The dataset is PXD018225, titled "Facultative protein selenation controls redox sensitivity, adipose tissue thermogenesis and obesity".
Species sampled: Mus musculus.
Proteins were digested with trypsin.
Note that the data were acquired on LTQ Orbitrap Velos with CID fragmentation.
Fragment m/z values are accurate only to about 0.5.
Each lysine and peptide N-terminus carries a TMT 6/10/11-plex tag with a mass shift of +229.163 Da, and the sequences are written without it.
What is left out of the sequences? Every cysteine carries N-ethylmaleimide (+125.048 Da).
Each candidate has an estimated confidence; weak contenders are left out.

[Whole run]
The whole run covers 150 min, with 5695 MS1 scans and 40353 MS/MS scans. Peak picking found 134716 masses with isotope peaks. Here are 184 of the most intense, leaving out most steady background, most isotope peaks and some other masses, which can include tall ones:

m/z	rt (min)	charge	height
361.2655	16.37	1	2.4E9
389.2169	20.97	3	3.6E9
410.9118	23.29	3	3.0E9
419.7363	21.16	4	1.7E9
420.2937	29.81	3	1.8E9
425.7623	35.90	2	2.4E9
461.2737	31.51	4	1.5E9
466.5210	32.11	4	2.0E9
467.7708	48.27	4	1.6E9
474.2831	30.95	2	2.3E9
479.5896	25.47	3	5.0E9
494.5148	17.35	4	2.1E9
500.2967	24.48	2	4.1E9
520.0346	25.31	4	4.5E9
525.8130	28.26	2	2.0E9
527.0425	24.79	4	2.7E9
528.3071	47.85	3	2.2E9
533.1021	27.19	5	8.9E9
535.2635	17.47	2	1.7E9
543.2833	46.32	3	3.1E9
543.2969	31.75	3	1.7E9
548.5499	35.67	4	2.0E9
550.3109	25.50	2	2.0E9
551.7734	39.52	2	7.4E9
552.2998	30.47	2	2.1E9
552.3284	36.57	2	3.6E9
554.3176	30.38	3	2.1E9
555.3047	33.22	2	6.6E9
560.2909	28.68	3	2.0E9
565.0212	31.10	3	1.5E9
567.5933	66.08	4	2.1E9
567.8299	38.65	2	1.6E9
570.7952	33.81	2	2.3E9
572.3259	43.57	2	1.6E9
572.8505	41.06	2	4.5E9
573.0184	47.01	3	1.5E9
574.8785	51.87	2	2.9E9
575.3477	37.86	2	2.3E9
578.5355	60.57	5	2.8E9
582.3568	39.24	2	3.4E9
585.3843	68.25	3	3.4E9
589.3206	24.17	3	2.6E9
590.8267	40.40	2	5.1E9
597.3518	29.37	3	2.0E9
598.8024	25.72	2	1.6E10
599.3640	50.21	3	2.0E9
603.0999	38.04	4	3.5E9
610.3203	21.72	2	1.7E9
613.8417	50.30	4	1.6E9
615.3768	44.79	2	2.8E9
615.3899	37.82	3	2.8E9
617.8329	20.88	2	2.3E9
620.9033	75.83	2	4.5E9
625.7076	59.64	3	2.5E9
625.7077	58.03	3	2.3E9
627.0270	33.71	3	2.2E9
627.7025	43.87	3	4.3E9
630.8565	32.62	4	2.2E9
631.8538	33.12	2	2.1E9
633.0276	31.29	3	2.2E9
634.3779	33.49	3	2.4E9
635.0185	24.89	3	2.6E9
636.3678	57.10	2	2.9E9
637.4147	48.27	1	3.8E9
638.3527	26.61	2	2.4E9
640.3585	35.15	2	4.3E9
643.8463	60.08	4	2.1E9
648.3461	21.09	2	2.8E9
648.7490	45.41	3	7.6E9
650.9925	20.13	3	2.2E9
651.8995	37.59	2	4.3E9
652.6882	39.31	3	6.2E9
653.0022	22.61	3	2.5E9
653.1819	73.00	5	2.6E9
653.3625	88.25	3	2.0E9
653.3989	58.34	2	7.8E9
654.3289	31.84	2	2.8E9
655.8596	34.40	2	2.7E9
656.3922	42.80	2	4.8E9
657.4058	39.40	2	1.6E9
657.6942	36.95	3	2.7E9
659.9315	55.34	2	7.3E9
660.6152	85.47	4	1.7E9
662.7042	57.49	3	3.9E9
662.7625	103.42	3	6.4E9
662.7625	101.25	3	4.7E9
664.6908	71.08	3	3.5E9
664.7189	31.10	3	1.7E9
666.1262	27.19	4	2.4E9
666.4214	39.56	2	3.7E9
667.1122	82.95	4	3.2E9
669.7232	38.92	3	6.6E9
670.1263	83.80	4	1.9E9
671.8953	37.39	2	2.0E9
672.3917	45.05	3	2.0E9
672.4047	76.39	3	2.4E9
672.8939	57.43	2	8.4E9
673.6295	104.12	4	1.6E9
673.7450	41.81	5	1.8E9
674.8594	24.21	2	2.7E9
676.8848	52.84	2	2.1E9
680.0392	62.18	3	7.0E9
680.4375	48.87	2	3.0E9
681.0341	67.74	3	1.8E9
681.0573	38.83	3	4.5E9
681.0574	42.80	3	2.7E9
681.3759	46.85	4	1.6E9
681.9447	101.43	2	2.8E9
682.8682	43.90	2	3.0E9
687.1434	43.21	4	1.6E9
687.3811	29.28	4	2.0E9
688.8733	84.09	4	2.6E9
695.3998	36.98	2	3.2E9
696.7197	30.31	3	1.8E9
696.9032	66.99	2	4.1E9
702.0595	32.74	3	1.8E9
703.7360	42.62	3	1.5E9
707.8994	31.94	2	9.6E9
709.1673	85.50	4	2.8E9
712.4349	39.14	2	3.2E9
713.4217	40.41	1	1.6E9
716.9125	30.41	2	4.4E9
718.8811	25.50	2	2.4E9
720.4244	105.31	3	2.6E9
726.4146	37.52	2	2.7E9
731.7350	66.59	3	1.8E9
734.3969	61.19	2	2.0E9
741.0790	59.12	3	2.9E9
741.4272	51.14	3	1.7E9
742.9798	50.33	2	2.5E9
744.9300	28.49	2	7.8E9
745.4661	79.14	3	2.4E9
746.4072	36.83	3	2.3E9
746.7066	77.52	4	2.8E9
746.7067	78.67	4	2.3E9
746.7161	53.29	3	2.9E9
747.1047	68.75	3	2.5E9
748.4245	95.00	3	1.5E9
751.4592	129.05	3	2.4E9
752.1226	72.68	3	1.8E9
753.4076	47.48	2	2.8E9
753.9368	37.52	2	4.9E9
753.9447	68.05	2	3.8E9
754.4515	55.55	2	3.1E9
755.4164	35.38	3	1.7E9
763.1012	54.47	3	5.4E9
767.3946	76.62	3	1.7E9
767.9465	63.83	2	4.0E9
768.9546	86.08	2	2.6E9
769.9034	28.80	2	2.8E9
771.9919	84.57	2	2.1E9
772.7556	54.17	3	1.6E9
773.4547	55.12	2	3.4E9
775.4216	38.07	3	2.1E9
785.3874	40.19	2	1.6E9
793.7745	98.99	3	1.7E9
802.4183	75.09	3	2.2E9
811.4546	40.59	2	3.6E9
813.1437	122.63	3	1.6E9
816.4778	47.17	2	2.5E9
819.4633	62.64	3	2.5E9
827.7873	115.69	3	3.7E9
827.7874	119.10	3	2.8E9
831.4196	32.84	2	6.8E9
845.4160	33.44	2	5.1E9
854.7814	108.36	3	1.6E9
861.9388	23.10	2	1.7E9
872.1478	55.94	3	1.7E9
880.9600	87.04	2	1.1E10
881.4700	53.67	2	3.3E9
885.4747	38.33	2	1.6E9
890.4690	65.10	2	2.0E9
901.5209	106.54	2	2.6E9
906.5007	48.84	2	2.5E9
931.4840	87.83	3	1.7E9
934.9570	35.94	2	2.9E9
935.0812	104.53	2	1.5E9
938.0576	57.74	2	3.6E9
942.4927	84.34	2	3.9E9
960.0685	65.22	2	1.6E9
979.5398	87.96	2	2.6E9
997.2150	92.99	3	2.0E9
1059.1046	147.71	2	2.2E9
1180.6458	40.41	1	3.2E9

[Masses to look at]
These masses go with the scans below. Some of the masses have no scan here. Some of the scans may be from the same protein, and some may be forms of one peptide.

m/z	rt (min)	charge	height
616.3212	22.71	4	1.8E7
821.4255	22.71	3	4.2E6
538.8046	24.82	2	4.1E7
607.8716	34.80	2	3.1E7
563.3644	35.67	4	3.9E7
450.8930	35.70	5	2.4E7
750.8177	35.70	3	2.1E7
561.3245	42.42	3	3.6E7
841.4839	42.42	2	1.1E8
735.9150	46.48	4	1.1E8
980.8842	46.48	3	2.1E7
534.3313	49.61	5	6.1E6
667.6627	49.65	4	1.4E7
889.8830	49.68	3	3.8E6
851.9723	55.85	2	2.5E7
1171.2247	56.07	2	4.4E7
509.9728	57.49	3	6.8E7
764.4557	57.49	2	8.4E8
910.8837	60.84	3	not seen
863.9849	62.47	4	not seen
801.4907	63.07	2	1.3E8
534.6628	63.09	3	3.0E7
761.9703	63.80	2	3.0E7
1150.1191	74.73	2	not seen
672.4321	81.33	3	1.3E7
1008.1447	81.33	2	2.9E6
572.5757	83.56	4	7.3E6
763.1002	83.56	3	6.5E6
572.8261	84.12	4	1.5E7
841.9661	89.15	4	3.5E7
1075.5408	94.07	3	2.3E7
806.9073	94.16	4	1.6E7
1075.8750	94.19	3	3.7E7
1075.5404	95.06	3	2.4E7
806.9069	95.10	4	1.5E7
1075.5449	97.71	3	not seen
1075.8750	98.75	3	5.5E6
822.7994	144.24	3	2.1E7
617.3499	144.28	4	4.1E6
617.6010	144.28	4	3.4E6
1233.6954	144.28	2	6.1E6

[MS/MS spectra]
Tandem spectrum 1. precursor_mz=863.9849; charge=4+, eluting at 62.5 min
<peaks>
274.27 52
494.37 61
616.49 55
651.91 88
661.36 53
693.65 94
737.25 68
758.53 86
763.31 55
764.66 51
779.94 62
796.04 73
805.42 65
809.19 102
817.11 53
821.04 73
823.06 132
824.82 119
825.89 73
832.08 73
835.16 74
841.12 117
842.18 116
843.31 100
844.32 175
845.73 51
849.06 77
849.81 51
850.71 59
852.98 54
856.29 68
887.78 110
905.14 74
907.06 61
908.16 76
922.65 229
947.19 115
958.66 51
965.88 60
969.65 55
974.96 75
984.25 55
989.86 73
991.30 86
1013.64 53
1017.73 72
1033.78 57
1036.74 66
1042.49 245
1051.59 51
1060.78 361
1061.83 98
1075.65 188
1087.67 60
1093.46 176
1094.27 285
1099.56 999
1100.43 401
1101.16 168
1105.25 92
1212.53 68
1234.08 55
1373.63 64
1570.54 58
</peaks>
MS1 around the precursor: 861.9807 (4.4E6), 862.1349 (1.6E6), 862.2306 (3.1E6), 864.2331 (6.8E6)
Putative peptide: VSAEVQSVKEEQAHVEQEVKQEVR (prob. 99%)
Protein: Macrophage scavenger receptor types I and II (Msr1, P30204)
Peak labels: 274.27 -> y2 | 494.37 -> y6²⁺ | 616.49 -> b4 | 758.53 -> b10²⁺ | 805.42 -> y11²⁺ | 809.19 -> y16³⁺ | 823.06 -> b11²⁺ or b18³⁺ | 832.08 -> y12-H2O²⁺ | 841.12 -> y12²⁺ | 905.14 -> y13²⁺ | 922.65 -> b13²⁺ | 991.30 -> b14²⁺ | 1042.49 -> y23³⁺ | 1060.78 -> b22³⁺ | 1099.56 -> y7-NH3 | 1100.43 -> y7-NH3 isotope | 1105.25 -> b16²⁺ | 1212.53 -> y16²⁺ | 1373.63 -> y9

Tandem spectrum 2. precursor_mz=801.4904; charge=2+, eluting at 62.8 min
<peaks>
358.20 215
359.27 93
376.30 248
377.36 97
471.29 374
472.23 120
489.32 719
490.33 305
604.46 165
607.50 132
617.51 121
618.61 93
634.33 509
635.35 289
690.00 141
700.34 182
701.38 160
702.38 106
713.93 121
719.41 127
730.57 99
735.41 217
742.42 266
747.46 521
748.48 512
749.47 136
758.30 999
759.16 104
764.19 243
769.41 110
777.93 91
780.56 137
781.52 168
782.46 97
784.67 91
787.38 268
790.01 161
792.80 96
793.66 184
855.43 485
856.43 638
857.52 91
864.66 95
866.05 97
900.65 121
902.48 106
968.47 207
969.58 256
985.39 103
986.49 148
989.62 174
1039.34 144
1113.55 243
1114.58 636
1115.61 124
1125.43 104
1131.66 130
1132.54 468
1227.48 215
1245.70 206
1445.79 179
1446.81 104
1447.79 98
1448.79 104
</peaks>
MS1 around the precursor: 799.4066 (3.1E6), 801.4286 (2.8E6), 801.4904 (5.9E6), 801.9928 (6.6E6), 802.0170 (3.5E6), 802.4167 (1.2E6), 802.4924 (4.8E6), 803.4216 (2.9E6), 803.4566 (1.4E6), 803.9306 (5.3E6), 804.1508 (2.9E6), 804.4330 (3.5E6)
Putative peptide: QIYIGPPDIK (prob. 99%)
Protein: Mitochondrial inner membrane m-AAA protease component AFG3L1 (Afg3l1, Q920A7)
Peak labels: 358.20 -> b1 | 376.30 -> y1 | 471.29 -> b2 | 472.23 -> b2 isotope | 489.32 -> y2 | 490.33 -> y2 isotope | 604.46 -> y3 | 634.33 -> b3 | 701.38 -> y4 | 719.41 -> a4 | 747.46 -> b4 | 787.38 -> b5-NH3 | 855.43 -> y6 | 968.47 -> y7 | 1113.55 -> b8 | 1114.58 -> y8-NH3 | 1115.61 -> y8-NH3 isotope | 1131.66 -> y8

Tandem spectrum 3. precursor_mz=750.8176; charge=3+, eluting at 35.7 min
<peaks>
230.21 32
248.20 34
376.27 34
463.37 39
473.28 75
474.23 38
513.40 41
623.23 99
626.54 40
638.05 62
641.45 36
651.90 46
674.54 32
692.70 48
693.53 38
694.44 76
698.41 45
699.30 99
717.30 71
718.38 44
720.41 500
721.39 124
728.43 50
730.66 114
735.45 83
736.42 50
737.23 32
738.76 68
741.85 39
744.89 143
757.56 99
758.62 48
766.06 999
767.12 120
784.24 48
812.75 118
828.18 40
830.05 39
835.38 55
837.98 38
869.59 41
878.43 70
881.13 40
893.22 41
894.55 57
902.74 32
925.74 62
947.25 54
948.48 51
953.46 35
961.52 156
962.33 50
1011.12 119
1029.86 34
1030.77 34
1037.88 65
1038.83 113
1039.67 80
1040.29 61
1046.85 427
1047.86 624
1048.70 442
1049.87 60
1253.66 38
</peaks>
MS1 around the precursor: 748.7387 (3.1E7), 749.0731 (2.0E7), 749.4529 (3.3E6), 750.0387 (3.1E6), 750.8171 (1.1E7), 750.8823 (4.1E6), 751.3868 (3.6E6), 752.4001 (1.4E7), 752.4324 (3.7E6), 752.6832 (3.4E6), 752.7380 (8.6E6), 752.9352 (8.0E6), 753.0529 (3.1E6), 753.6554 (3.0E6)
Putative peptide: VHLRPLKLDGSLSK (prob. 99%)
Protein: Mitochondrial inner membrane m-AAA protease component AFG3L1 (Afg3l1, Q920A7)
Peak labels: 376.27 -> y1 | 463.37 -> y2 | 651.90 -> b7²⁺ | 720.41 -> y5 | 721.39 -> y5 isotope | 735.45 -> b4 | 736.42 -> b4 isotope | 744.89 -> p-H2O³⁺ | 766.06 -> b9²⁺ | 835.38 -> y6 | 837.98 -> b11²⁺ | 893.22 -> y12²⁺ | 894.55 -> b12²⁺ | 961.52 -> y13²⁺

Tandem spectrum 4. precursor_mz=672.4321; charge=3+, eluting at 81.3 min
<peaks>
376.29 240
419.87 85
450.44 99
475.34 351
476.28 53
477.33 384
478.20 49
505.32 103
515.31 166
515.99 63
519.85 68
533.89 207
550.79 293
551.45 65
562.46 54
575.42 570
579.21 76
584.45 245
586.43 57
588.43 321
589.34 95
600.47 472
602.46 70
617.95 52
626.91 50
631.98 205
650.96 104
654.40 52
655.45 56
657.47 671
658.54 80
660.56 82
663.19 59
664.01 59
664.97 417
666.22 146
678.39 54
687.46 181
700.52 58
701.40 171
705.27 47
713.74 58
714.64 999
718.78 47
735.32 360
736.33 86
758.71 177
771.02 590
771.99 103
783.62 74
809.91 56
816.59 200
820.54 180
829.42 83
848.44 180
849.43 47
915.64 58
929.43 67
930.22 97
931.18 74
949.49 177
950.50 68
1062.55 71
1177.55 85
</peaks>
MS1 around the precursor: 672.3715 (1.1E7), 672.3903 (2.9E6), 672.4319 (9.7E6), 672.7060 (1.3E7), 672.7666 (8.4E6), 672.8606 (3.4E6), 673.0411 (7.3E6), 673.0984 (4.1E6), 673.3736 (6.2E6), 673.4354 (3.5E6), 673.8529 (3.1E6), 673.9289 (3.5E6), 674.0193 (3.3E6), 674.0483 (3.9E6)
Putative peptide: KEALEAVEVLVK (prob. 99%)
Protein: Cytoskeleton-associated protein 5 (Ckap5, A2AGT5)
Peak labels: 376.29 -> y1 | 475.34 -> y2 | 476.28 -> y2 isotope | 515.31 -> b5²⁺ | 550.79 -> b6²⁺ | 588.43 -> y3 | 589.34 -> y3 isotope | 600.47 -> b7²⁺ | 664.97 -> b8²⁺ | 687.46 -> y4 | 714.64 -> b9²⁺ | 771.02 -> b10²⁺ | 816.59 -> y5 | 820.54 -> b11²⁺ | 915.64 -> y6

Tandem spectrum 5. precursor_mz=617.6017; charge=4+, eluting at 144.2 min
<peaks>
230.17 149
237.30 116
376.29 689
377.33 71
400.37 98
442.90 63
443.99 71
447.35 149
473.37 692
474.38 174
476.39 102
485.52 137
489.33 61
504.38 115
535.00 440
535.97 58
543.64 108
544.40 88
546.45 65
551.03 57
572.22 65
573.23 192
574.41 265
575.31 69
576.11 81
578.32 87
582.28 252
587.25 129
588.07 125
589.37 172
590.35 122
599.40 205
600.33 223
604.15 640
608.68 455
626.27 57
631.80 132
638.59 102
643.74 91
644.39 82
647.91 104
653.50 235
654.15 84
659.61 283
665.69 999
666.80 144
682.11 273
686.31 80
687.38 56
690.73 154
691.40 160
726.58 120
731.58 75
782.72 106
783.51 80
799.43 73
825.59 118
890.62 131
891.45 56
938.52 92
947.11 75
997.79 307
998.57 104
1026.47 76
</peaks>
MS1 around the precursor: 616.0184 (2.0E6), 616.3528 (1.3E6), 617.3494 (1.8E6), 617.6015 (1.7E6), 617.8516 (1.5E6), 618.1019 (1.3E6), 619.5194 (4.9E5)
Putative peptide: INDNLSTVSMFLNTLTPK selected as M+1 (prob. 95%); or INDNLSTVSMFLN[+0.9840]TLTPK (prob. 5%)
Either deamidation, or the instrument picked a heavier isotope.
Protein: Suppressor of tumorigenicity 7 protein (St7, Q99M96)
Peak labels under the best match: 237.30 -> y2²⁺ | 376.29 -> y1 | 377.33 -> y1 isotope | 473.37 -> y2 | 474.38 -> y2 isotope | 572.22 -> b3 | 574.41 -> y3 | 575.31 -> y3 isotope | 587.25 -> b9²⁺ | 686.31 -> b4 | 726.58 -> b11²⁺ | 731.58 -> y11-H2O²⁺ | 799.43 -> b5 | 890.62 -> b14²⁺ | 947.11 -> b15²⁺ | 997.79 -> b16²⁺

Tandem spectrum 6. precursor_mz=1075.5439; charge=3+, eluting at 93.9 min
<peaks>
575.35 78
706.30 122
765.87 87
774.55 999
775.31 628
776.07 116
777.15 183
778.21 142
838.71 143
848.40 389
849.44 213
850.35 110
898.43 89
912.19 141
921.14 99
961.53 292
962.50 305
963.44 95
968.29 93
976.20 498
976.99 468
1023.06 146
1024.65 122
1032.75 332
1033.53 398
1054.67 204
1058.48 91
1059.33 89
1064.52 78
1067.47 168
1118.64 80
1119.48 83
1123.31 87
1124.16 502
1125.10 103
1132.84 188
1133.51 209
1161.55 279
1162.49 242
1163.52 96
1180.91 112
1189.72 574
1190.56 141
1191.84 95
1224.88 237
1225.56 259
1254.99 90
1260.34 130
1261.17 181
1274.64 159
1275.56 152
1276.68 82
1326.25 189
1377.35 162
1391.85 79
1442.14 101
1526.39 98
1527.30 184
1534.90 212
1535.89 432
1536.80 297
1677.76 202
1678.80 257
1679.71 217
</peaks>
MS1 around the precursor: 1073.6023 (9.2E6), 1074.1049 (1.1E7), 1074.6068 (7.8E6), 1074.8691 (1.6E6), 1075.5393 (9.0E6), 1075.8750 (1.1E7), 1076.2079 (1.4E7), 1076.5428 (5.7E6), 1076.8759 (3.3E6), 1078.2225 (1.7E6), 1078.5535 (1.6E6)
Putative peptide: NEMNCKEDQFQLSLLAAMGNTQR (prob. 90%)
Protein: Coatomer subunit beta (Copb1, Q9JIF7)
Peak labels: 575.35 -> y5 | 706.30 -> y6 | 774.55 -> b8²⁺ | 777.15 -> y7 | 848.40 -> y8 | 849.44 -> y8 isotope | 912.19 -> b10²⁺ or y21-H2O³⁺ | 961.53 -> y9 or y17²⁺ | 976.20 -> b11²⁺ | 1032.75 -> b12²⁺ | 1132.84 -> b14²⁺ | 1161.55 -> y11 | 1162.49 -> y11 isotope | 1224.88 -> b16²⁺ | 1260.34 -> b17²⁺ | 1274.64 -> y12 | 1275.56 -> y12 isotope | 1677.76 -> y15 | 1678.80 -> y15 isotope

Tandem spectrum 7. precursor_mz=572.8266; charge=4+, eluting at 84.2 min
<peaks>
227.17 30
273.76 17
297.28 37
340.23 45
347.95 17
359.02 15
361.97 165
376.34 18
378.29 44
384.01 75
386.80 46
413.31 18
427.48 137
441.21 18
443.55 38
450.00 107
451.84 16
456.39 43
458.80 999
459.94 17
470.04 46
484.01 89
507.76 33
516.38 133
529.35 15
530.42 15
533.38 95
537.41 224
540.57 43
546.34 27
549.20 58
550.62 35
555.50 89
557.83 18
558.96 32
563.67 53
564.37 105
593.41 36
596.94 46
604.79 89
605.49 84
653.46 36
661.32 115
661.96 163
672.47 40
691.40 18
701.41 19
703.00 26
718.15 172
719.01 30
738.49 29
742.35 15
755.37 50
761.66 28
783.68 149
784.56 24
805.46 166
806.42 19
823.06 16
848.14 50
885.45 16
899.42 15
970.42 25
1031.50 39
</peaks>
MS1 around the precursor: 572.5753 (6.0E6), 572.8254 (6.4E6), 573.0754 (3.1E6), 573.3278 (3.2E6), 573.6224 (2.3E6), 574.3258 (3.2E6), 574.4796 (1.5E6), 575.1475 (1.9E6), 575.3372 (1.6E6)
Putative peptide: LLHEMILVCDAYRK selected as M+1 (prob. 99%)
Protein: Coatomer subunit beta (Copb1, Q9JIF7)
Peak labels: 297.28 -> b3²⁺ | 361.97 -> b4²⁺ | 427.48 -> b5²⁺ | 456.39 -> b2 | 484.01 -> b6²⁺ | 540.57 -> b7²⁺ | 555.50 -> y6²⁺ | 593.41 -> b3 | 604.79 -> y7²⁺ | 661.32 -> y8²⁺ | 718.15 -> y9²⁺ | 761.66 -> b10²⁺ | 783.68 -> y10²⁺ | 848.14 -> y11²⁺

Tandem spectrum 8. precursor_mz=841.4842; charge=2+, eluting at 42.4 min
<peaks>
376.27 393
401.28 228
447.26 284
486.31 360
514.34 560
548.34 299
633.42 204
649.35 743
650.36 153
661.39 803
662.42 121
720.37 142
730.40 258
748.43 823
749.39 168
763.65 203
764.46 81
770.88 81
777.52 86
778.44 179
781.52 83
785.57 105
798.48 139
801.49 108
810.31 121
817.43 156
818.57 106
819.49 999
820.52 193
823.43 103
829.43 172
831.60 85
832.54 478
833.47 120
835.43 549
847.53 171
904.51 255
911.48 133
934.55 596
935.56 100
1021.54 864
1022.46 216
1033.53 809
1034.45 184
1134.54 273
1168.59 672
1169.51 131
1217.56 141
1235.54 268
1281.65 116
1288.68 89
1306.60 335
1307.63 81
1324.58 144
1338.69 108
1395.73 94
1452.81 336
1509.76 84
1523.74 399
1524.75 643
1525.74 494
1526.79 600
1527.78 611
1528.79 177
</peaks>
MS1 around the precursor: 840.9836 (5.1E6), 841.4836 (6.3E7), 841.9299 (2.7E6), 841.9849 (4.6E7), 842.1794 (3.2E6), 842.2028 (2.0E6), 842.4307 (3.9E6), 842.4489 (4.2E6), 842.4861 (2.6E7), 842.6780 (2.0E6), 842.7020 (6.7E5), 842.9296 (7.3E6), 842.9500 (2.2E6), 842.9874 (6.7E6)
Putative peptide: GGGLFSVGETTAK (prob. 99%)
Protein: Mitochondrial inner membrane m-AAA protease component AFG3L1 (Afg3l1, Q920A7)
Peak labels: 376.27 -> y1 | 401.28 -> b3 | 447.26 -> y2 | 486.31 -> a4 | 514.34 -> b4 | 548.34 -> y3 | 633.42 -> a5 | 649.35 -> y4 | 650.36 -> y4 isotope | 661.39 -> b5 | 662.42 -> b5 isotope | 720.37 -> a6 | 730.40 -> b6-H2O | 748.43 -> b6 | 749.39 -> b6 isotope | 778.44 -> y5 | 817.43 -> y6-H2O | 818.57 -> y6-H2O isotope | 829.43 -> b7-H2O | 832.54 -> p-H2O²⁺ | 835.43 -> y6 | 847.53 -> b7 | 904.51 -> b8 | 934.55 -> y7 | 935.56 -> y7 isotope | 1021.54 -> y8 | 1022.46 -> y8 isotope | 1033.53 -> b9 | 1034.45 -> b9 isotope | 1134.54 -> b10 | 1168.59 -> y9 | 1169.51 -> y9 isotope | 1217.56 -> b11-H2O | 1235.54 -> b11 | 1281.65 -> y10 | 1288.68 -> b12-H2O | 1306.60 -> b12 | 1307.63 -> b12 isotope | 1338.69 -> y11 | 1395.73 -> y12

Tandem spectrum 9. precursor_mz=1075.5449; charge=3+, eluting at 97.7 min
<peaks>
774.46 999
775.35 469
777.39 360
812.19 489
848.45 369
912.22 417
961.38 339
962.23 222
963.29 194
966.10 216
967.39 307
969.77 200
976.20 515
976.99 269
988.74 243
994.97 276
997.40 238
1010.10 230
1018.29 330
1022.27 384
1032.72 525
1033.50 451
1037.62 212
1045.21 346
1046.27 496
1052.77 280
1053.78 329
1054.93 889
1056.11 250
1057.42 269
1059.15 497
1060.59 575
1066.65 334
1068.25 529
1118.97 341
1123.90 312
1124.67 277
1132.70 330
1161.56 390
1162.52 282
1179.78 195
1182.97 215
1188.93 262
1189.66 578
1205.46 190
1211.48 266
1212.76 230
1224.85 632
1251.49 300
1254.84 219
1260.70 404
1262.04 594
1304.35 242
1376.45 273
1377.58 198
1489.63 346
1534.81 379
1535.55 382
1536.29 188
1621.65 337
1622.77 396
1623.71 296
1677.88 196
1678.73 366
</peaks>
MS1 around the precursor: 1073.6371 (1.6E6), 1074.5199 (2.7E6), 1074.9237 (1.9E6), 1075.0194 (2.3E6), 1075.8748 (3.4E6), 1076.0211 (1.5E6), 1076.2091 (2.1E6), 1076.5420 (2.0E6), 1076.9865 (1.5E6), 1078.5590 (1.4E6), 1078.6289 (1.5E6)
Same precursor as scan 6, but 4 min later. Recurring here: scan 6's b11²⁺, b12²⁺, b14²⁺, b16²⁺, y7, y8, y11 and y15.
Putative peptide: NEMNCKEDQFQLSLLAAMGNTQR (prob. 90%)
Protein: Coatomer subunit beta (Copb1, Q9JIF7)
Peak labels: 774.46 -> b8²⁺ | 777.39 -> y7 | 848.45 -> y8 | 976.20 -> b11²⁺ | 1032.72 -> b12²⁺ | 1132.70 -> b14²⁺ | 1161.56 -> y11 | 1162.52 -> y11 isotope | 1188.93 -> b15²⁺ | 1224.85 -> b16²⁺ | 1677.88 -> y15

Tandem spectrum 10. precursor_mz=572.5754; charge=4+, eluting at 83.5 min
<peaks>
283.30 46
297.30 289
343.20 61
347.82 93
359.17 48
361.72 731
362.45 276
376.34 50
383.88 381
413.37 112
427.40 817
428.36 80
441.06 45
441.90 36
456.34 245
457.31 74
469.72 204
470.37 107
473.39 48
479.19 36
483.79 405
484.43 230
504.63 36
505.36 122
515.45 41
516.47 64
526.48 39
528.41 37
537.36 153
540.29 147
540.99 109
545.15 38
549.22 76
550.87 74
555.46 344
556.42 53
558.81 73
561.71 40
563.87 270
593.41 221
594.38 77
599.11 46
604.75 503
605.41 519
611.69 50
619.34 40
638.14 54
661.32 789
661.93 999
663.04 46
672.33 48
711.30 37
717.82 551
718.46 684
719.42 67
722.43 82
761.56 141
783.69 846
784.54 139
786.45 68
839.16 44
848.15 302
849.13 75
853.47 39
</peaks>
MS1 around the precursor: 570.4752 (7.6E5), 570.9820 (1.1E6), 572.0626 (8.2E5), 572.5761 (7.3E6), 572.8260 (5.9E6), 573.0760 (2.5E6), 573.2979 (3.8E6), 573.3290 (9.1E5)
Putative peptide: LLHEMILVCDAYRK (prob. 99%)
Protein: Coatomer subunit beta (Copb1, Q9JIF7)
Peak labels: 297.30 -> b3²⁺ | 343.20 -> b1 | 361.72 -> b4²⁺ | 376.34 -> y1 | 383.88 -> y4²⁺ | 427.40 -> b5²⁺ | 456.34 -> b2 | 457.31 -> b2 isotope | 483.79 -> b6²⁺ | 540.29 -> b7²⁺ | 555.46 -> y6²⁺ | 593.41 -> b3 | 594.38 -> b3 isotope | 604.75 -> y7²⁺ | 661.32 -> y8²⁺ | 717.82 -> y9²⁺ | 722.43 -> b4 | 761.56 -> b10²⁺ | 783.69 -> y10²⁺ | 848.15 -> y11²⁺ | 853.47 -> b5

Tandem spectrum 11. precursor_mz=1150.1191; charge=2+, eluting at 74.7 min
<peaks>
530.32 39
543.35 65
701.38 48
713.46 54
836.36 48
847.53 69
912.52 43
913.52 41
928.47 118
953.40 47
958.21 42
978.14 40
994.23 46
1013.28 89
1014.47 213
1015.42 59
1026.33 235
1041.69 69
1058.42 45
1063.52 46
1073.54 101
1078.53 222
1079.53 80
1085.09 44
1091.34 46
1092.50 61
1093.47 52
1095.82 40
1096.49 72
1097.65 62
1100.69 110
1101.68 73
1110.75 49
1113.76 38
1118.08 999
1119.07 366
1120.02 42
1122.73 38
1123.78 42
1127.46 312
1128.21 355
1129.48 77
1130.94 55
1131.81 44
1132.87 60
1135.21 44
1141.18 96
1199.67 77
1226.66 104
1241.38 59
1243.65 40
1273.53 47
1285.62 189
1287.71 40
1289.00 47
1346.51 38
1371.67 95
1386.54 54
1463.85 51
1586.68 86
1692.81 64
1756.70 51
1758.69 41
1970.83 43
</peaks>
Putative peptide: VVLGDSVDGGGADQLGGVAEVR (prob. 90%)
Protein: Guided entry of tail-anchored proteins factor CAMLG (Camlg, P49070)
Peak labels: 713.46 -> b5 | 928.47 -> y9 | 1014.47 -> b8 | 1015.42 -> b8 isotope | 1026.33 -> y10-NH3 | 1096.49 -> y11-H2O | 1097.65 -> y11-H2O isotope | 1100.69 -> a10 | 1141.18 -> p-H2O²⁺ | 1285.62 -> y14 | 1371.67 -> b13 | 1586.68 -> y17 | 1758.69 -> y19 | 1970.83 -> y21

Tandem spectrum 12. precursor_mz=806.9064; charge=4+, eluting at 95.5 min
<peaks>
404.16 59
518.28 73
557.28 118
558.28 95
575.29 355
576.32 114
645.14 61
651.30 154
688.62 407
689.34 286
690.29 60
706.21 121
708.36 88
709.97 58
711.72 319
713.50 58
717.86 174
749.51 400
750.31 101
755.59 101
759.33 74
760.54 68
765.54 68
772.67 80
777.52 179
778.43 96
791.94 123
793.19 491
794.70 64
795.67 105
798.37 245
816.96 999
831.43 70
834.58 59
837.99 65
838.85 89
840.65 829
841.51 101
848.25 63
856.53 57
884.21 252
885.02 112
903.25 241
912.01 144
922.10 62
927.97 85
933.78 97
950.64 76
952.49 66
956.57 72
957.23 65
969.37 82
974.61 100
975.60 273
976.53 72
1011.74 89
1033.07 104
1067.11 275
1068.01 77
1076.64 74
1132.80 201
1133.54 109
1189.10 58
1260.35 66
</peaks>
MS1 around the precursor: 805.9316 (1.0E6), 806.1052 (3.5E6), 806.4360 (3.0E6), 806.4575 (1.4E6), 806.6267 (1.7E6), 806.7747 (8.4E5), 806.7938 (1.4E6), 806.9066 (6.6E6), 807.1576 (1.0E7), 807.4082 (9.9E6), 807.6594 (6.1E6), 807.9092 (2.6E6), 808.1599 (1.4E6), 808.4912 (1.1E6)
The same neutral mass as scan 6, at another charge, but 2 min later. The peaks in common include scan 6's b14²⁺, b17²⁺, y5, y6, y7 and y8.
Putative peptide: NEMNCKEDQFQLSLLAAMGNTQR (prob. 99%)
Protein: Coatomer subunit beta (Copb1, Q9JIF7)
Peak labels: 404.16 -> y3 | 518.28 -> y4 | 557.28 -> y5-H2O | 575.29 -> y5 | 689.34 -> y6-NH3 | 690.29 -> y6-NH3 isotope | 706.21 -> y6 | 759.33 -> y7-H2O | 777.52 -> y7 | 778.43 -> y7 isotope | 848.25 -> y8 | 912.01 -> b10²⁺ | 952.49 -> y17-H2O²⁺ | 1067.11 -> b13-H2O²⁺ | 1132.80 -> b14²⁺ | 1189.10 -> b15²⁺ | 1260.35 -> b17²⁺

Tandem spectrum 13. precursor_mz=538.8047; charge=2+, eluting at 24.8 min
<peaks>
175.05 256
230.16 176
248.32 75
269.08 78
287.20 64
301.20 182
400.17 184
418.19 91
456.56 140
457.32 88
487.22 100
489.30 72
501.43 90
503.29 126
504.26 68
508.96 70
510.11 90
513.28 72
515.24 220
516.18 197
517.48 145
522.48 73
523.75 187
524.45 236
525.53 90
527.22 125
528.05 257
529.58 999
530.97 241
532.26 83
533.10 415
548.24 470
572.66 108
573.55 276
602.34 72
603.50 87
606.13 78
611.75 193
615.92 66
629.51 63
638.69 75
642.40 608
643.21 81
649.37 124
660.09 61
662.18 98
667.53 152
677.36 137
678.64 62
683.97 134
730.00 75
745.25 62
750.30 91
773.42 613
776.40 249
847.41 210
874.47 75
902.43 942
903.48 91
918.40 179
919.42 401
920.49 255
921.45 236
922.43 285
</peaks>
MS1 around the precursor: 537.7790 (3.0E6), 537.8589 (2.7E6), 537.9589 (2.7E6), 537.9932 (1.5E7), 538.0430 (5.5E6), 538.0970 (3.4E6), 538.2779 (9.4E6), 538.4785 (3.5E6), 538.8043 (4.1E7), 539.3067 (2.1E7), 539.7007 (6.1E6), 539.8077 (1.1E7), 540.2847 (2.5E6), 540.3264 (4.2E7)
Putative peptide: AVELMER (prob. 99%)
Protein: Cytoskeleton-associated protein 5 (Ckap5, A2AGT5)
Peak labels: 175.05 -> y1 | 287.20 -> y2-NH3 | 301.20 -> b1 | 400.17 -> b2 | 418.19 -> y3-NH3 | 529.58 -> p-H2O²⁺ | 548.24 -> y4 | 642.40 -> b4 | 643.21 -> b4 isotope | 677.36 -> y5 | 773.42 -> b5 | 776.40 -> y6 | 874.47 -> a6 | 902.43 -> b6 | 903.48 -> b6 isotope

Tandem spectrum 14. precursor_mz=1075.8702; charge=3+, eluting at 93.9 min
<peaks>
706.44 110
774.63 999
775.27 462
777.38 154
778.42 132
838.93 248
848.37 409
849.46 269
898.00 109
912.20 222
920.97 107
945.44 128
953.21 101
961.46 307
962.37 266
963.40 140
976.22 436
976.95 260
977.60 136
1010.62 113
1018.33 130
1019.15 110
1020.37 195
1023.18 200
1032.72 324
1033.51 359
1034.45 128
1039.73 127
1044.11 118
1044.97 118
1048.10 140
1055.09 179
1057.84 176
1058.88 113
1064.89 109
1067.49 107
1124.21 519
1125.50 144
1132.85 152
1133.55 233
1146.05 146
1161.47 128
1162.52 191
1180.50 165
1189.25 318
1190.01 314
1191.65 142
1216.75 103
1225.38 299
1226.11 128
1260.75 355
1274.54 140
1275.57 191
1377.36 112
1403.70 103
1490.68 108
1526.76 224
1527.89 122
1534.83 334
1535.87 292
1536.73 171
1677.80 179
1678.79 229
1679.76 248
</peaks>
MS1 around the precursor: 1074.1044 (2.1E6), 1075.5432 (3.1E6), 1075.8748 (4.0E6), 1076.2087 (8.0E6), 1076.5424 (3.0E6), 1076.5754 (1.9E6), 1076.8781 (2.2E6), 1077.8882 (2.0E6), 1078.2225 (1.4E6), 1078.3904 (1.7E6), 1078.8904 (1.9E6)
Putative peptide: NEMN[+0.9840]CKEDQFQLSLLAAMGNTQR (prob. 35%); or NEMNCKEDQ[+0.9840]FQLSLLAAMGNTQR (prob. 20%); or N[+0.9840]EMNCKEDQFQLSLLAAMGNTQR (prob. 15%); or NEMNCKEDQFQ[+0.9840]LSLLAAMGNTQR (prob. 15%)
The site of the modification is ambiguous.
Protein: Coatomer subunit beta (Copb1, Q9JIF7)
Peak labels under the best match: 706.44 -> y6 | 775.27 -> y14²⁺ or b8²⁺ | 777.38 -> y7 | 838.93 -> b9²⁺ | 848.37 -> y8 | 849.46 -> y8 isotope | 961.46 -> y9 or y17²⁺ | 976.22 -> b11²⁺ | 1032.72 -> b12²⁺ | 1124.21 -> b14-H2O²⁺ | 1161.47 -> y11 | 1225.38 -> b16²⁺ | 1260.75 -> b17²⁺ | 1274.54 -> y12 | 1377.36 -> y21²⁺ | 1677.80 -> y15 | 1678.79 -> y15 isotope

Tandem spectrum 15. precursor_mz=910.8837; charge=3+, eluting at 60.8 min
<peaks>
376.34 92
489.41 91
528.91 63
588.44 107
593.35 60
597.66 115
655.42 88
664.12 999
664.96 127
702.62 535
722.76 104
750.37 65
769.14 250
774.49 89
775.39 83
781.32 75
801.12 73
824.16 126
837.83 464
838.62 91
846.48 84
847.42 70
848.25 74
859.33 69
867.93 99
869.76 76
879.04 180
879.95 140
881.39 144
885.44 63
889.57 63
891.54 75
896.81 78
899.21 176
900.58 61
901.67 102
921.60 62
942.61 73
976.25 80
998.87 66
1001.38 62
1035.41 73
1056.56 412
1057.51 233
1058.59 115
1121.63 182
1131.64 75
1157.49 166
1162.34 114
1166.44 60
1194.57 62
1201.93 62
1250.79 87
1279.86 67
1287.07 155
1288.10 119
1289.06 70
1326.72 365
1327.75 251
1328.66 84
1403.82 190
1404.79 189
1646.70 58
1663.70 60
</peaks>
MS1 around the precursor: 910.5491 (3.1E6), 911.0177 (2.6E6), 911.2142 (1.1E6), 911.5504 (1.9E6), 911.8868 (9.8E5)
Putative peptide: IETIKPADPLHPIANGDIK selected as M+1 (prob. 99%)
Protein: SUN domain-containing ossification factor (Suco, Q8C341)
Peak labels: 376.34 -> y1 | 489.41 -> y2 | 528.91 -> y8²⁺ | 588.44 -> y9-H2O²⁺ | 597.66 -> y9²⁺ | 664.12 -> b8²⁺ | 702.62 -> y11²⁺ | 769.14 -> b10²⁺ | 837.83 -> b11²⁺ | 846.48 -> y6 | 1035.41 -> b15²⁺ | 1056.56 -> y8 | 1057.51 -> y8 isotope | 1326.72 -> b8 | 1327.75 -> b8 isotope | 1403.82 -> y11 | 1404.79 -> y11 isotope

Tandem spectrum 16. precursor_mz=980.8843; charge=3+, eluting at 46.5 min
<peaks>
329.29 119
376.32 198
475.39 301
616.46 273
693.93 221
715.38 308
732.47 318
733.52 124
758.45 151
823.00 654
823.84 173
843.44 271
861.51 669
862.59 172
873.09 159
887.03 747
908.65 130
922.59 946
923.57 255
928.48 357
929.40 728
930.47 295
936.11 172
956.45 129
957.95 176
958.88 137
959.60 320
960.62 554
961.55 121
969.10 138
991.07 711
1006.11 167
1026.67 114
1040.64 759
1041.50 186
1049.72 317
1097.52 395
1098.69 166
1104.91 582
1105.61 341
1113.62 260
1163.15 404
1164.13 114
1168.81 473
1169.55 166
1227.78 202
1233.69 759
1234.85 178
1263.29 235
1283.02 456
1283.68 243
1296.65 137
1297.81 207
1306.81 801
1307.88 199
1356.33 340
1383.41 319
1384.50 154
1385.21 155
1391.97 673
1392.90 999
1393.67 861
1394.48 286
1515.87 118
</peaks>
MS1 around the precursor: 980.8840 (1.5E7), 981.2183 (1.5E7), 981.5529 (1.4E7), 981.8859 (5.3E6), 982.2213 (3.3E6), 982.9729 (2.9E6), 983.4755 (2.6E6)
Compared with scan 1, the neutral mass is about 512.28 Da lighter. The peaks in common include that scan's b4, b10²⁺, b13²⁺ and b14²⁺. Moved by the same mass, divided by the ion's charge: that scan's y9 to 861.51 (y5 here), y16²⁺ to 956.45 (y12²⁺ here).
Putative peptide: VSAEVQSVKEEQAHVEQEVK (prob. 99%)
Protein: Macrophage scavenger receptor types I and II (Msr1, P30204)
Peak labels: 329.29 -> b1 | 376.32 -> y1 | 475.39 -> y2 | 616.46 -> b4 | 693.93 -> b9²⁺ | 715.38 -> b5 | 732.47 -> y4 | 733.52 -> y4 isotope | 758.45 -> b10²⁺ | 823.00 -> b11²⁺ | 843.44 -> b6 | 861.51 -> y5 | 862.59 -> y5 isotope | 887.03 -> b12²⁺ | 922.59 -> b13²⁺ | 956.45 -> y12²⁺ | 960.62 -> y6 | 961.55 -> y6 isotope | 991.07 -> b14²⁺ | 1006.11 -> y13²⁺ | 1040.64 -> b15²⁺ | 1049.72 -> y14²⁺ | 1097.52 -> y7 | 1098.69 -> y7 isotope | 1113.62 -> y15²⁺ | 1163.15 -> y16²⁺ | 1168.81 -> y8 | 1169.55 -> b17²⁺ | 1227.78 -> y17²⁺ | 1233.69 -> b18²⁺ | 1263.29 -> y18²⁺ | 1283.02 -> b19²⁺ | 1296.65 -> y9 | 1297.81 -> y19-H2O²⁺ | 1306.81 -> y19²⁺ | 1515.87 -> b10

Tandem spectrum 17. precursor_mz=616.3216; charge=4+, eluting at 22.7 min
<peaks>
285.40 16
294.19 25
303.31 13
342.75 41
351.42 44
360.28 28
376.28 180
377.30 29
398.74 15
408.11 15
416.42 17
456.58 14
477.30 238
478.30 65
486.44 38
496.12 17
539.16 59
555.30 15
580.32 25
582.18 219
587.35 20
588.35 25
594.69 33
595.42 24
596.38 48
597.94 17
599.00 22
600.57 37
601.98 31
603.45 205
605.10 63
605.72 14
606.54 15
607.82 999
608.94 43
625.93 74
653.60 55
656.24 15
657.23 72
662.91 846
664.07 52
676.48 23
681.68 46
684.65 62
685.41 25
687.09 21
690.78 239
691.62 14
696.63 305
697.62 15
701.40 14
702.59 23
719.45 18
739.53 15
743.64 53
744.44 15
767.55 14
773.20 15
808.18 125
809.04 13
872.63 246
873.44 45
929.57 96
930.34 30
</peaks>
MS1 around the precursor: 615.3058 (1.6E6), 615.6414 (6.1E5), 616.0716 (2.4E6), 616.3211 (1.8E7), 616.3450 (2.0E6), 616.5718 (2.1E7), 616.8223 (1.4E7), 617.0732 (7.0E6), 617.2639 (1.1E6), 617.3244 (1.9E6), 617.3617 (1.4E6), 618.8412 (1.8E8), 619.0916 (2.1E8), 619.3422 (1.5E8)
Putative peptide: IMGFHRPGSGSEEENQTK (prob. 99%)
Protein: Guided entry of tail-anchored proteins factor CAMLG (Camlg, P49070)
Peak labels: 376.28 -> y1 | 377.30 -> y1 isotope | 477.30 -> y2 | 478.30 -> y2 isotope | 582.18 -> b14³⁺ | 625.93 -> y9²⁺ | 662.91 -> b16³⁺ | 696.63 -> b17³⁺ | 808.18 -> b13²⁺ | 872.63 -> b14²⁺ | 929.57 -> b15²⁺

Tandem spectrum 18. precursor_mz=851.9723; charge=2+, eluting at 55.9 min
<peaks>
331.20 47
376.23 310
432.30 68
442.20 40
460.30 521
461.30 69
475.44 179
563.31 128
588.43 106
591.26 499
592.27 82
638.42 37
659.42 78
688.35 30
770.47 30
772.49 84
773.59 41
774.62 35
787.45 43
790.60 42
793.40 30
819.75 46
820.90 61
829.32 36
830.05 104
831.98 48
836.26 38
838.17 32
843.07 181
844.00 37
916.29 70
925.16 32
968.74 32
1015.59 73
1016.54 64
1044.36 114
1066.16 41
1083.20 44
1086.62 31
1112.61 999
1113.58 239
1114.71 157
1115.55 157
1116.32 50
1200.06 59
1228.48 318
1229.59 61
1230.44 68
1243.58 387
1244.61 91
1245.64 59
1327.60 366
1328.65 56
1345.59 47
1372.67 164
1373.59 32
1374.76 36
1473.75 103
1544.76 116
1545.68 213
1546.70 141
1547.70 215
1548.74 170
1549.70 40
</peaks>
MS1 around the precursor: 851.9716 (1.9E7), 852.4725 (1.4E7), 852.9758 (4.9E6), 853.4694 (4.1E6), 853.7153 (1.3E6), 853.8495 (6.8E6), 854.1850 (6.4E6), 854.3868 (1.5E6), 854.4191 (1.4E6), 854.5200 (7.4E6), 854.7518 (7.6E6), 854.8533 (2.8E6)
Putative peptide: TEMPCQALVK (prob. 99%)
Protein: Cytoskeleton-associated protein 5 (Ckap5, A2AGT5)
Peak labels: 331.20 -> b1 | 376.23 -> y1 | 432.30 -> a2 | 442.20 -> b2-H2O | 460.30 -> b2 | 461.30 -> b2 isotope | 475.44 -> y2 | 563.31 -> a3 | 588.43 -> y3 | 591.26 -> b3 | 592.27 -> b3 isotope | 659.42 -> y4 | 688.35 -> b4 | 770.47 -> y5-NH3 | 787.45 -> y5 | 843.07 -> p-H2O²⁺ | 916.29 -> b5 | 1015.59 -> y6 | 1044.36 -> b6 | 1112.61 -> y7 | 1113.58 -> y7 isotope | 1115.55 -> b7 | 1228.48 -> b8 | 1229.59 -> b8 isotope | 1243.58 -> y8 | 1244.61 -> y8 isotope | 1327.60 -> b9 | 1328.65 -> b9 isotope | 1372.67 -> y9 | 1373.59 -> y9 isotope

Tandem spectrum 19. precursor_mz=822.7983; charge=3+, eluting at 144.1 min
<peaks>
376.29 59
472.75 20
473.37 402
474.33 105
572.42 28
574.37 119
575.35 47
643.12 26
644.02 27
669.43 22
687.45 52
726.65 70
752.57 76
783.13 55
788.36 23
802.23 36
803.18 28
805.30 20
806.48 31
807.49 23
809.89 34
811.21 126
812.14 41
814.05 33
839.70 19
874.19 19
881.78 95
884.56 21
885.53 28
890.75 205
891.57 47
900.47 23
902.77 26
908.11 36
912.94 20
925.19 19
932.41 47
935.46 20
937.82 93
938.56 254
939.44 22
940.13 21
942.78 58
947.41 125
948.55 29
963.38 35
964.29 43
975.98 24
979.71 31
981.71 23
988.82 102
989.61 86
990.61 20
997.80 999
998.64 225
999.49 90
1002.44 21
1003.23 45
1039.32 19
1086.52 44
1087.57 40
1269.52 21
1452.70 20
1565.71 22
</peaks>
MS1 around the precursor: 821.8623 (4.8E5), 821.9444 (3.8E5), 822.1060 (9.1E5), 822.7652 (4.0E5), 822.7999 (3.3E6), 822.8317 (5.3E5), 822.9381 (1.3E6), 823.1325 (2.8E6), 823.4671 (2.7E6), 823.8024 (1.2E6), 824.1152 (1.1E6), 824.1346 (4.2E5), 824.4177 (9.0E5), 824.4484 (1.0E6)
Putative peptide: INDNLSTVSMFLNTLTPK (prob. 99%)
Protein: Suppressor of tumorigenicity 7 protein (St7, Q99M96)
Peak labels: 376.29 -> y1 | 473.37 -> y2 | 474.33 -> y2 isotope | 572.42 -> b3 | 574.37 -> y3 | 575.35 -> y3 isotope | 644.02 -> b10-H2O²⁺ | 687.45 -> y4 | 788.36 -> y5 | 884.56 -> y6-H2O | 885.53 -> y6-NH3 | 890.75 -> b14²⁺ | 937.82 -> b15-H2O²⁺ | 947.41 -> b15²⁺ | 988.82 -> b16-H2O²⁺ | 997.80 -> b16²⁺ | 1086.52 -> b8

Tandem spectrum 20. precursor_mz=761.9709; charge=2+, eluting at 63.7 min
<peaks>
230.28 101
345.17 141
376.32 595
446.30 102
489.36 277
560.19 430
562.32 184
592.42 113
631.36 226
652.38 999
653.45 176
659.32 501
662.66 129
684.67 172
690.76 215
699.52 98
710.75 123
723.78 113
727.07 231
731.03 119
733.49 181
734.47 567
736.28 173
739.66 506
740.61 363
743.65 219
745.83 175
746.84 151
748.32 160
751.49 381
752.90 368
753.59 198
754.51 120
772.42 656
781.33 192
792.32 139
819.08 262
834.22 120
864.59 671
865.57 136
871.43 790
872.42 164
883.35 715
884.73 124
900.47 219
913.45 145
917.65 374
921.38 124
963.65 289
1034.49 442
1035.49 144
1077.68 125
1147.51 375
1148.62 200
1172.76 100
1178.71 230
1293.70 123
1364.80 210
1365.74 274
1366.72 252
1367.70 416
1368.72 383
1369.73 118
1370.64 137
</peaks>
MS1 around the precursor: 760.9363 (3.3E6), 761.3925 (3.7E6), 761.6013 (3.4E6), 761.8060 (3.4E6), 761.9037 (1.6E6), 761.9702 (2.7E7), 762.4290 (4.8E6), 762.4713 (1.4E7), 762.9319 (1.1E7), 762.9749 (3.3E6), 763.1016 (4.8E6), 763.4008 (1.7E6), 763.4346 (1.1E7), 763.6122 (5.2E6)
Putative peptide: DTNVLVYIK (prob. 99%)
Protein: Suppressor of tumorigenicity 7 protein (St7, Q99M96) (or a close relative)
Peak labels: 345.17 -> b1 | 376.32 -> y1 | 446.30 -> b2 | 489.36 -> y2 | 560.19 -> b3 | 631.36 -> a4 | 652.38 -> y3 | 653.45 -> y3 isotope | 659.32 -> b4 | 733.49 -> y4-H2O | 734.47 -> y4-NH3 | 751.49 -> y4 | 752.90 -> p-H2O²⁺ | 772.42 -> b5 | 864.59 -> y5 | 865.57 -> y5 isotope | 871.43 -> b6 | 872.42 -> b6 isotope | 963.65 -> y6 | 1034.49 -> b7 | 1035.49 -> b7 isotope | 1077.68 -> y7 | 1147.51 -> b8 | 1148.62 -> b8 isotope | 1178.71 -> y8

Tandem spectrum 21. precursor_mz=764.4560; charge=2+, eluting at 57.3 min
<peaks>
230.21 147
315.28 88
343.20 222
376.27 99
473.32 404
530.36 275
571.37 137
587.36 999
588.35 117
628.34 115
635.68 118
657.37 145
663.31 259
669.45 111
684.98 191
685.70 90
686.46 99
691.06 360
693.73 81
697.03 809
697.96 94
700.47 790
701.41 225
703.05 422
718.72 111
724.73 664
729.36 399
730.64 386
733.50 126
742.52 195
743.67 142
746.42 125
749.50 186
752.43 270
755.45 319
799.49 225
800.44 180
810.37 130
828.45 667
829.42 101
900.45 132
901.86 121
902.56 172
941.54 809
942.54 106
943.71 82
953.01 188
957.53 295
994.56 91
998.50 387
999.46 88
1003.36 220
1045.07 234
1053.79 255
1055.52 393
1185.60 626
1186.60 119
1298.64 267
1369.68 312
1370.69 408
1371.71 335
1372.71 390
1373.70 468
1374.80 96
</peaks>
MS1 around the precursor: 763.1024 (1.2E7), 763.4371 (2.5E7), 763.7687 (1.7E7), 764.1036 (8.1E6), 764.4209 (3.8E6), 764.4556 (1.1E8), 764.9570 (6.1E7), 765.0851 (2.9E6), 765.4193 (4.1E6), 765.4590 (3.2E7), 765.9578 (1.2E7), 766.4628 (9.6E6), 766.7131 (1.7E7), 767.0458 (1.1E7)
Putative peptide: LCGTVLGGPK (prob. 99%)
Protein: Cathepsin B (Ctsb, P10605)
Peak labels: 315.28 -> a1 | 343.20 -> b1 | 376.27 -> y1 | 473.32 -> y2 | 530.36 -> y3 | 571.37 -> b2 | 587.36 -> y4 | 588.35 -> y4 isotope | 628.34 -> b3 | 700.47 -> y5 | 729.36 -> b4 | 755.45 -> p-H2O²⁺ | 799.49 -> y6 | 810.37 -> b5-H2O | 828.45 -> b5 | 829.42 -> b5 isotope | 900.45 -> y7 | 941.54 -> b6 | 942.54 -> b6 isotope | 957.53 -> y8 | 998.50 -> b7 | 999.46 -> b7 isotope | 1055.52 -> b8 | 1185.60 -> y9 | 1186.60 -> y9 isotope

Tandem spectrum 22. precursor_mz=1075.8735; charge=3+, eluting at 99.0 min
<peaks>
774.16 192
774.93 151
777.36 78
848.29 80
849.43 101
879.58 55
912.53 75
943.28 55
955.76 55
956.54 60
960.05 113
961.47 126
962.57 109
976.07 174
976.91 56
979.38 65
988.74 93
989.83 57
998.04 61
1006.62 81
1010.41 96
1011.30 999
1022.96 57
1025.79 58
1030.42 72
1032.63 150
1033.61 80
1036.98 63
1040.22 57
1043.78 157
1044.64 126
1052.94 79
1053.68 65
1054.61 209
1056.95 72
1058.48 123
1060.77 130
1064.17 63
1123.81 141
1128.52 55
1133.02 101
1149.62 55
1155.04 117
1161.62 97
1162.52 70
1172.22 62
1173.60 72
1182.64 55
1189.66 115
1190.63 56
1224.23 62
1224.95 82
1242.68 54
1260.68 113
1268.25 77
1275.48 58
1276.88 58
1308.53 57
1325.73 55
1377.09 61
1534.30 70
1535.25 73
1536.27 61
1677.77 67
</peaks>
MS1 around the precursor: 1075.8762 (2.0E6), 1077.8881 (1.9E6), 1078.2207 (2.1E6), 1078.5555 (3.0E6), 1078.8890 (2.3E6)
Putative peptide: NEMNCKEDQFQLSLLAAMGNTQR selected as M+1 (prob. 80%)
Protein: Coatomer subunit beta (Copb1, Q9JIF7), if the peptide is right
Peak labels: 777.36 -> y7 | 848.29 -> y8 | 961.47 -> y9 or y17²⁺ | 976.07 -> b11²⁺ | 1032.63 -> b12²⁺ | 1123.81 -> b14-H2O²⁺ | 1133.02 -> b14²⁺ | 1161.62 -> y11 | 1162.52 -> y11 isotope | 1224.95 -> b16²⁺ | 1325.73 -> b18²⁺ | 1677.77 -> y15

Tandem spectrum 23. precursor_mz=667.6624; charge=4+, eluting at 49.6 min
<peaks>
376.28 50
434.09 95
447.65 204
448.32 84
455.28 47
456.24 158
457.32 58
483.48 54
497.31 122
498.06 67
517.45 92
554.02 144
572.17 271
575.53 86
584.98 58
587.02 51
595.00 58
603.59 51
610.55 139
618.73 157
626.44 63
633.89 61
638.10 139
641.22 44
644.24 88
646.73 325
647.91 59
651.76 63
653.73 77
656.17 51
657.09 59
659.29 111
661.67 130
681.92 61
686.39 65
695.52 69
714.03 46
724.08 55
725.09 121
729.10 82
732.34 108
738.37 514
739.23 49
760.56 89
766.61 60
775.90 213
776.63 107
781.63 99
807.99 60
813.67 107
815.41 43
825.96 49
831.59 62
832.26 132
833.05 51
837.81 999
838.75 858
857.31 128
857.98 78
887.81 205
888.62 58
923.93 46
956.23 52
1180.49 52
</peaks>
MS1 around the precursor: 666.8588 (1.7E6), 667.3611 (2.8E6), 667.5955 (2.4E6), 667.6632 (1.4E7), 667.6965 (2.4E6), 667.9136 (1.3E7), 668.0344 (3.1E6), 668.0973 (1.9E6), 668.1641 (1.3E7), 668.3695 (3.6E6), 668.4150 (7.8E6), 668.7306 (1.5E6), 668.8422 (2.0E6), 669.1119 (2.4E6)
Putative peptide: GKLHVLLFKEETEIPAR (prob. 99%)
Protein: Caveolae-associated protein 3 (Cavin3, Q91VJ2)
Peak labels: 447.65 -> b4²⁺ | 456.24 -> y4 | 457.32 -> y4 isotope | 497.31 -> b5²⁺ | 554.02 -> b6²⁺ | 575.53 -> b9³⁺ | 610.55 -> b7²⁺ | 618.73 -> b10³⁺ | 626.44 -> b2-H2O | 638.10 -> y14³⁺ | 661.67 -> b11³⁺ | 686.39 -> y6 | 725.09 -> y10²⁺ | 738.37 -> b13³⁺ | 775.90 -> b14³⁺ | 781.63 -> y11²⁺ | 815.41 -> y7 | 837.81 -> y12²⁺ | 887.81 -> y13²⁺ | 956.23 -> y14²⁺

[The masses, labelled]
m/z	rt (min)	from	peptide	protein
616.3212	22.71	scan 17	IMGFHRPGSGSEEENQTK	Camlg
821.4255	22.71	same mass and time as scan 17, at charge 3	IMGFHRPGSGSEEENQTK	Camlg
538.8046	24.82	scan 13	AVELMER	Ckap5
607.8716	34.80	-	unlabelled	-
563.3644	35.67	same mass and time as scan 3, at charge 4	VHLRPLKLDGSLSK	Afg3l1
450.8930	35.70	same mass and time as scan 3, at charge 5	VHLRPLKLDGSLSK	Afg3l1
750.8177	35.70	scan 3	VHLRPLKLDGSLSK	Afg3l1
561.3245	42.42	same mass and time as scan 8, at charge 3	GGGLFSVGETTAK	Afg3l1
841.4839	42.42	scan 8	GGGLFSVGETTAK	Afg3l1
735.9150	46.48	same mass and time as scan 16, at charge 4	VSAEVQSVKEEQAHVEQEVK	Msr1
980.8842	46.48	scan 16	VSAEVQSVKEEQAHVEQEVK	Msr1
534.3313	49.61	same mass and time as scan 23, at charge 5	GKLHVLLFKEETEIPAR	Cavin3
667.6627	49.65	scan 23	GKLHVLLFKEETEIPAR	Cavin3
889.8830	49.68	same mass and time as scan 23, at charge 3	GKLHVLLFKEETEIPAR	Cavin3
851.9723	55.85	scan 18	TEMPCQALVK	Ckap5
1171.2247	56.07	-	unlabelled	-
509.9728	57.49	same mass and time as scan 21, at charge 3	LCGTVLGGPK	Ctsb
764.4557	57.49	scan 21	LCGTVLGGPK	Ctsb
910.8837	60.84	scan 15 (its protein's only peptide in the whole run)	IETIKPADPLHPIANGDIK selected as M+1	Suco (rests on one peptide)
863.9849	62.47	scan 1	VSAEVQSVKEEQAHVEQEVKQEVR	Msr1
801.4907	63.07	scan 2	QIYIGPPDIK	Afg3l1
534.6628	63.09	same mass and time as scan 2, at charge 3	QIYIGPPDIK	Afg3l1
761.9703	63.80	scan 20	DTNVLVYIK	St7 (or a close relative)
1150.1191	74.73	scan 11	VVLGDSVDGGGADQLGGVAEVR	Camlg
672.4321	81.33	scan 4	KEALEAVEVLVK	Ckap5
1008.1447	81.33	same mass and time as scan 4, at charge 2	KEALEAVEVLVK	Ckap5
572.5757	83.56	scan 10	LLHEMILVCDAYRK	Copb1
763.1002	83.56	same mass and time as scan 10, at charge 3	LLHEMILVCDAYRK	Copb1
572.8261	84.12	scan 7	LLHEMILVCDAYRK selected as M+1	Copb1
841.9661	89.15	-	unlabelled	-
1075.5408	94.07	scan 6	NEMNCKEDQFQLSLLAAMGNTQR	Copb1
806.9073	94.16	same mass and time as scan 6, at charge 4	NEMNCKEDQFQLSLLAAMGNTQR	Copb1
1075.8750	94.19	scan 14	NEMN[+0.9840]CKEDQFQLSLLAAMGNTQR (site uncertain)	Copb1
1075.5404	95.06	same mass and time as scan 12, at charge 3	NEMNCKEDQFQLSLLAAMGNTQR	Copb1
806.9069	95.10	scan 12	NEMNCKEDQFQLSLLAAMGNTQR	Copb1
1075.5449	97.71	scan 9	NEMNCKEDQFQLSLLAAMGNTQR	Copb1
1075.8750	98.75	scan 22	NEMNCKEDQFQLSLLAAMGNTQR selected as M+1 (uncertain)	Copb1, if the peptide is right
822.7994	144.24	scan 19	INDNLSTVSMFLNTLTPK	St7
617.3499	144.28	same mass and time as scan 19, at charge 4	INDNLSTVSMFLNTLTPK	St7
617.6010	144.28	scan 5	INDNLSTVSMFLNTLTPK selected as M+1	St7
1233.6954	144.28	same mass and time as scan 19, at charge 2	INDNLSTVSMFLNTLTPK	St7

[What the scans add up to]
- Scans 1 and 16: 2 peptides of Macrophage scavenger receptor types I and II (Msr1, P30204). These scans cover residues 226-249 of its 458 residues.
- Scans 2, 3 and 8: 3 peptides of Mitochondrial inner membrane m-AAA protease component AFG3L1 (Afg3l1, Q920A7). These scans cover residues 277-289, 464-473 and 481-494 of its 789 residues.
- Scans 4, 13 and 18: 3 peptides of Cytoskeleton-associated protein 5 (Ckap5, A2AGT5). These scans cover residues 297-308 and 626-642 of its 2032 residues.
- Scans 5, 19 and 20: 2 peptides of Suppressor of tumorigenicity 7 protein (St7, Q99M96). These scans cover residues 44-61 and 291-299 of its 577 residues. 1 of the peptides could also come from a close relative.
- Scans 6, 7, 9, 10, 12 and 14: 2 peptides of Coatomer subunit beta (Copb1, Q9JIF7). These scans cover residues 94-107 and 680-702 of its 953 residues. Scan 22 may belong here too.
- Scans 11 and 17: 2 peptides of Guided entry of tail-anchored proteins factor CAMLG (Camlg, P49070). These scans cover residues 45-62 and 83-104 of its 294 residues.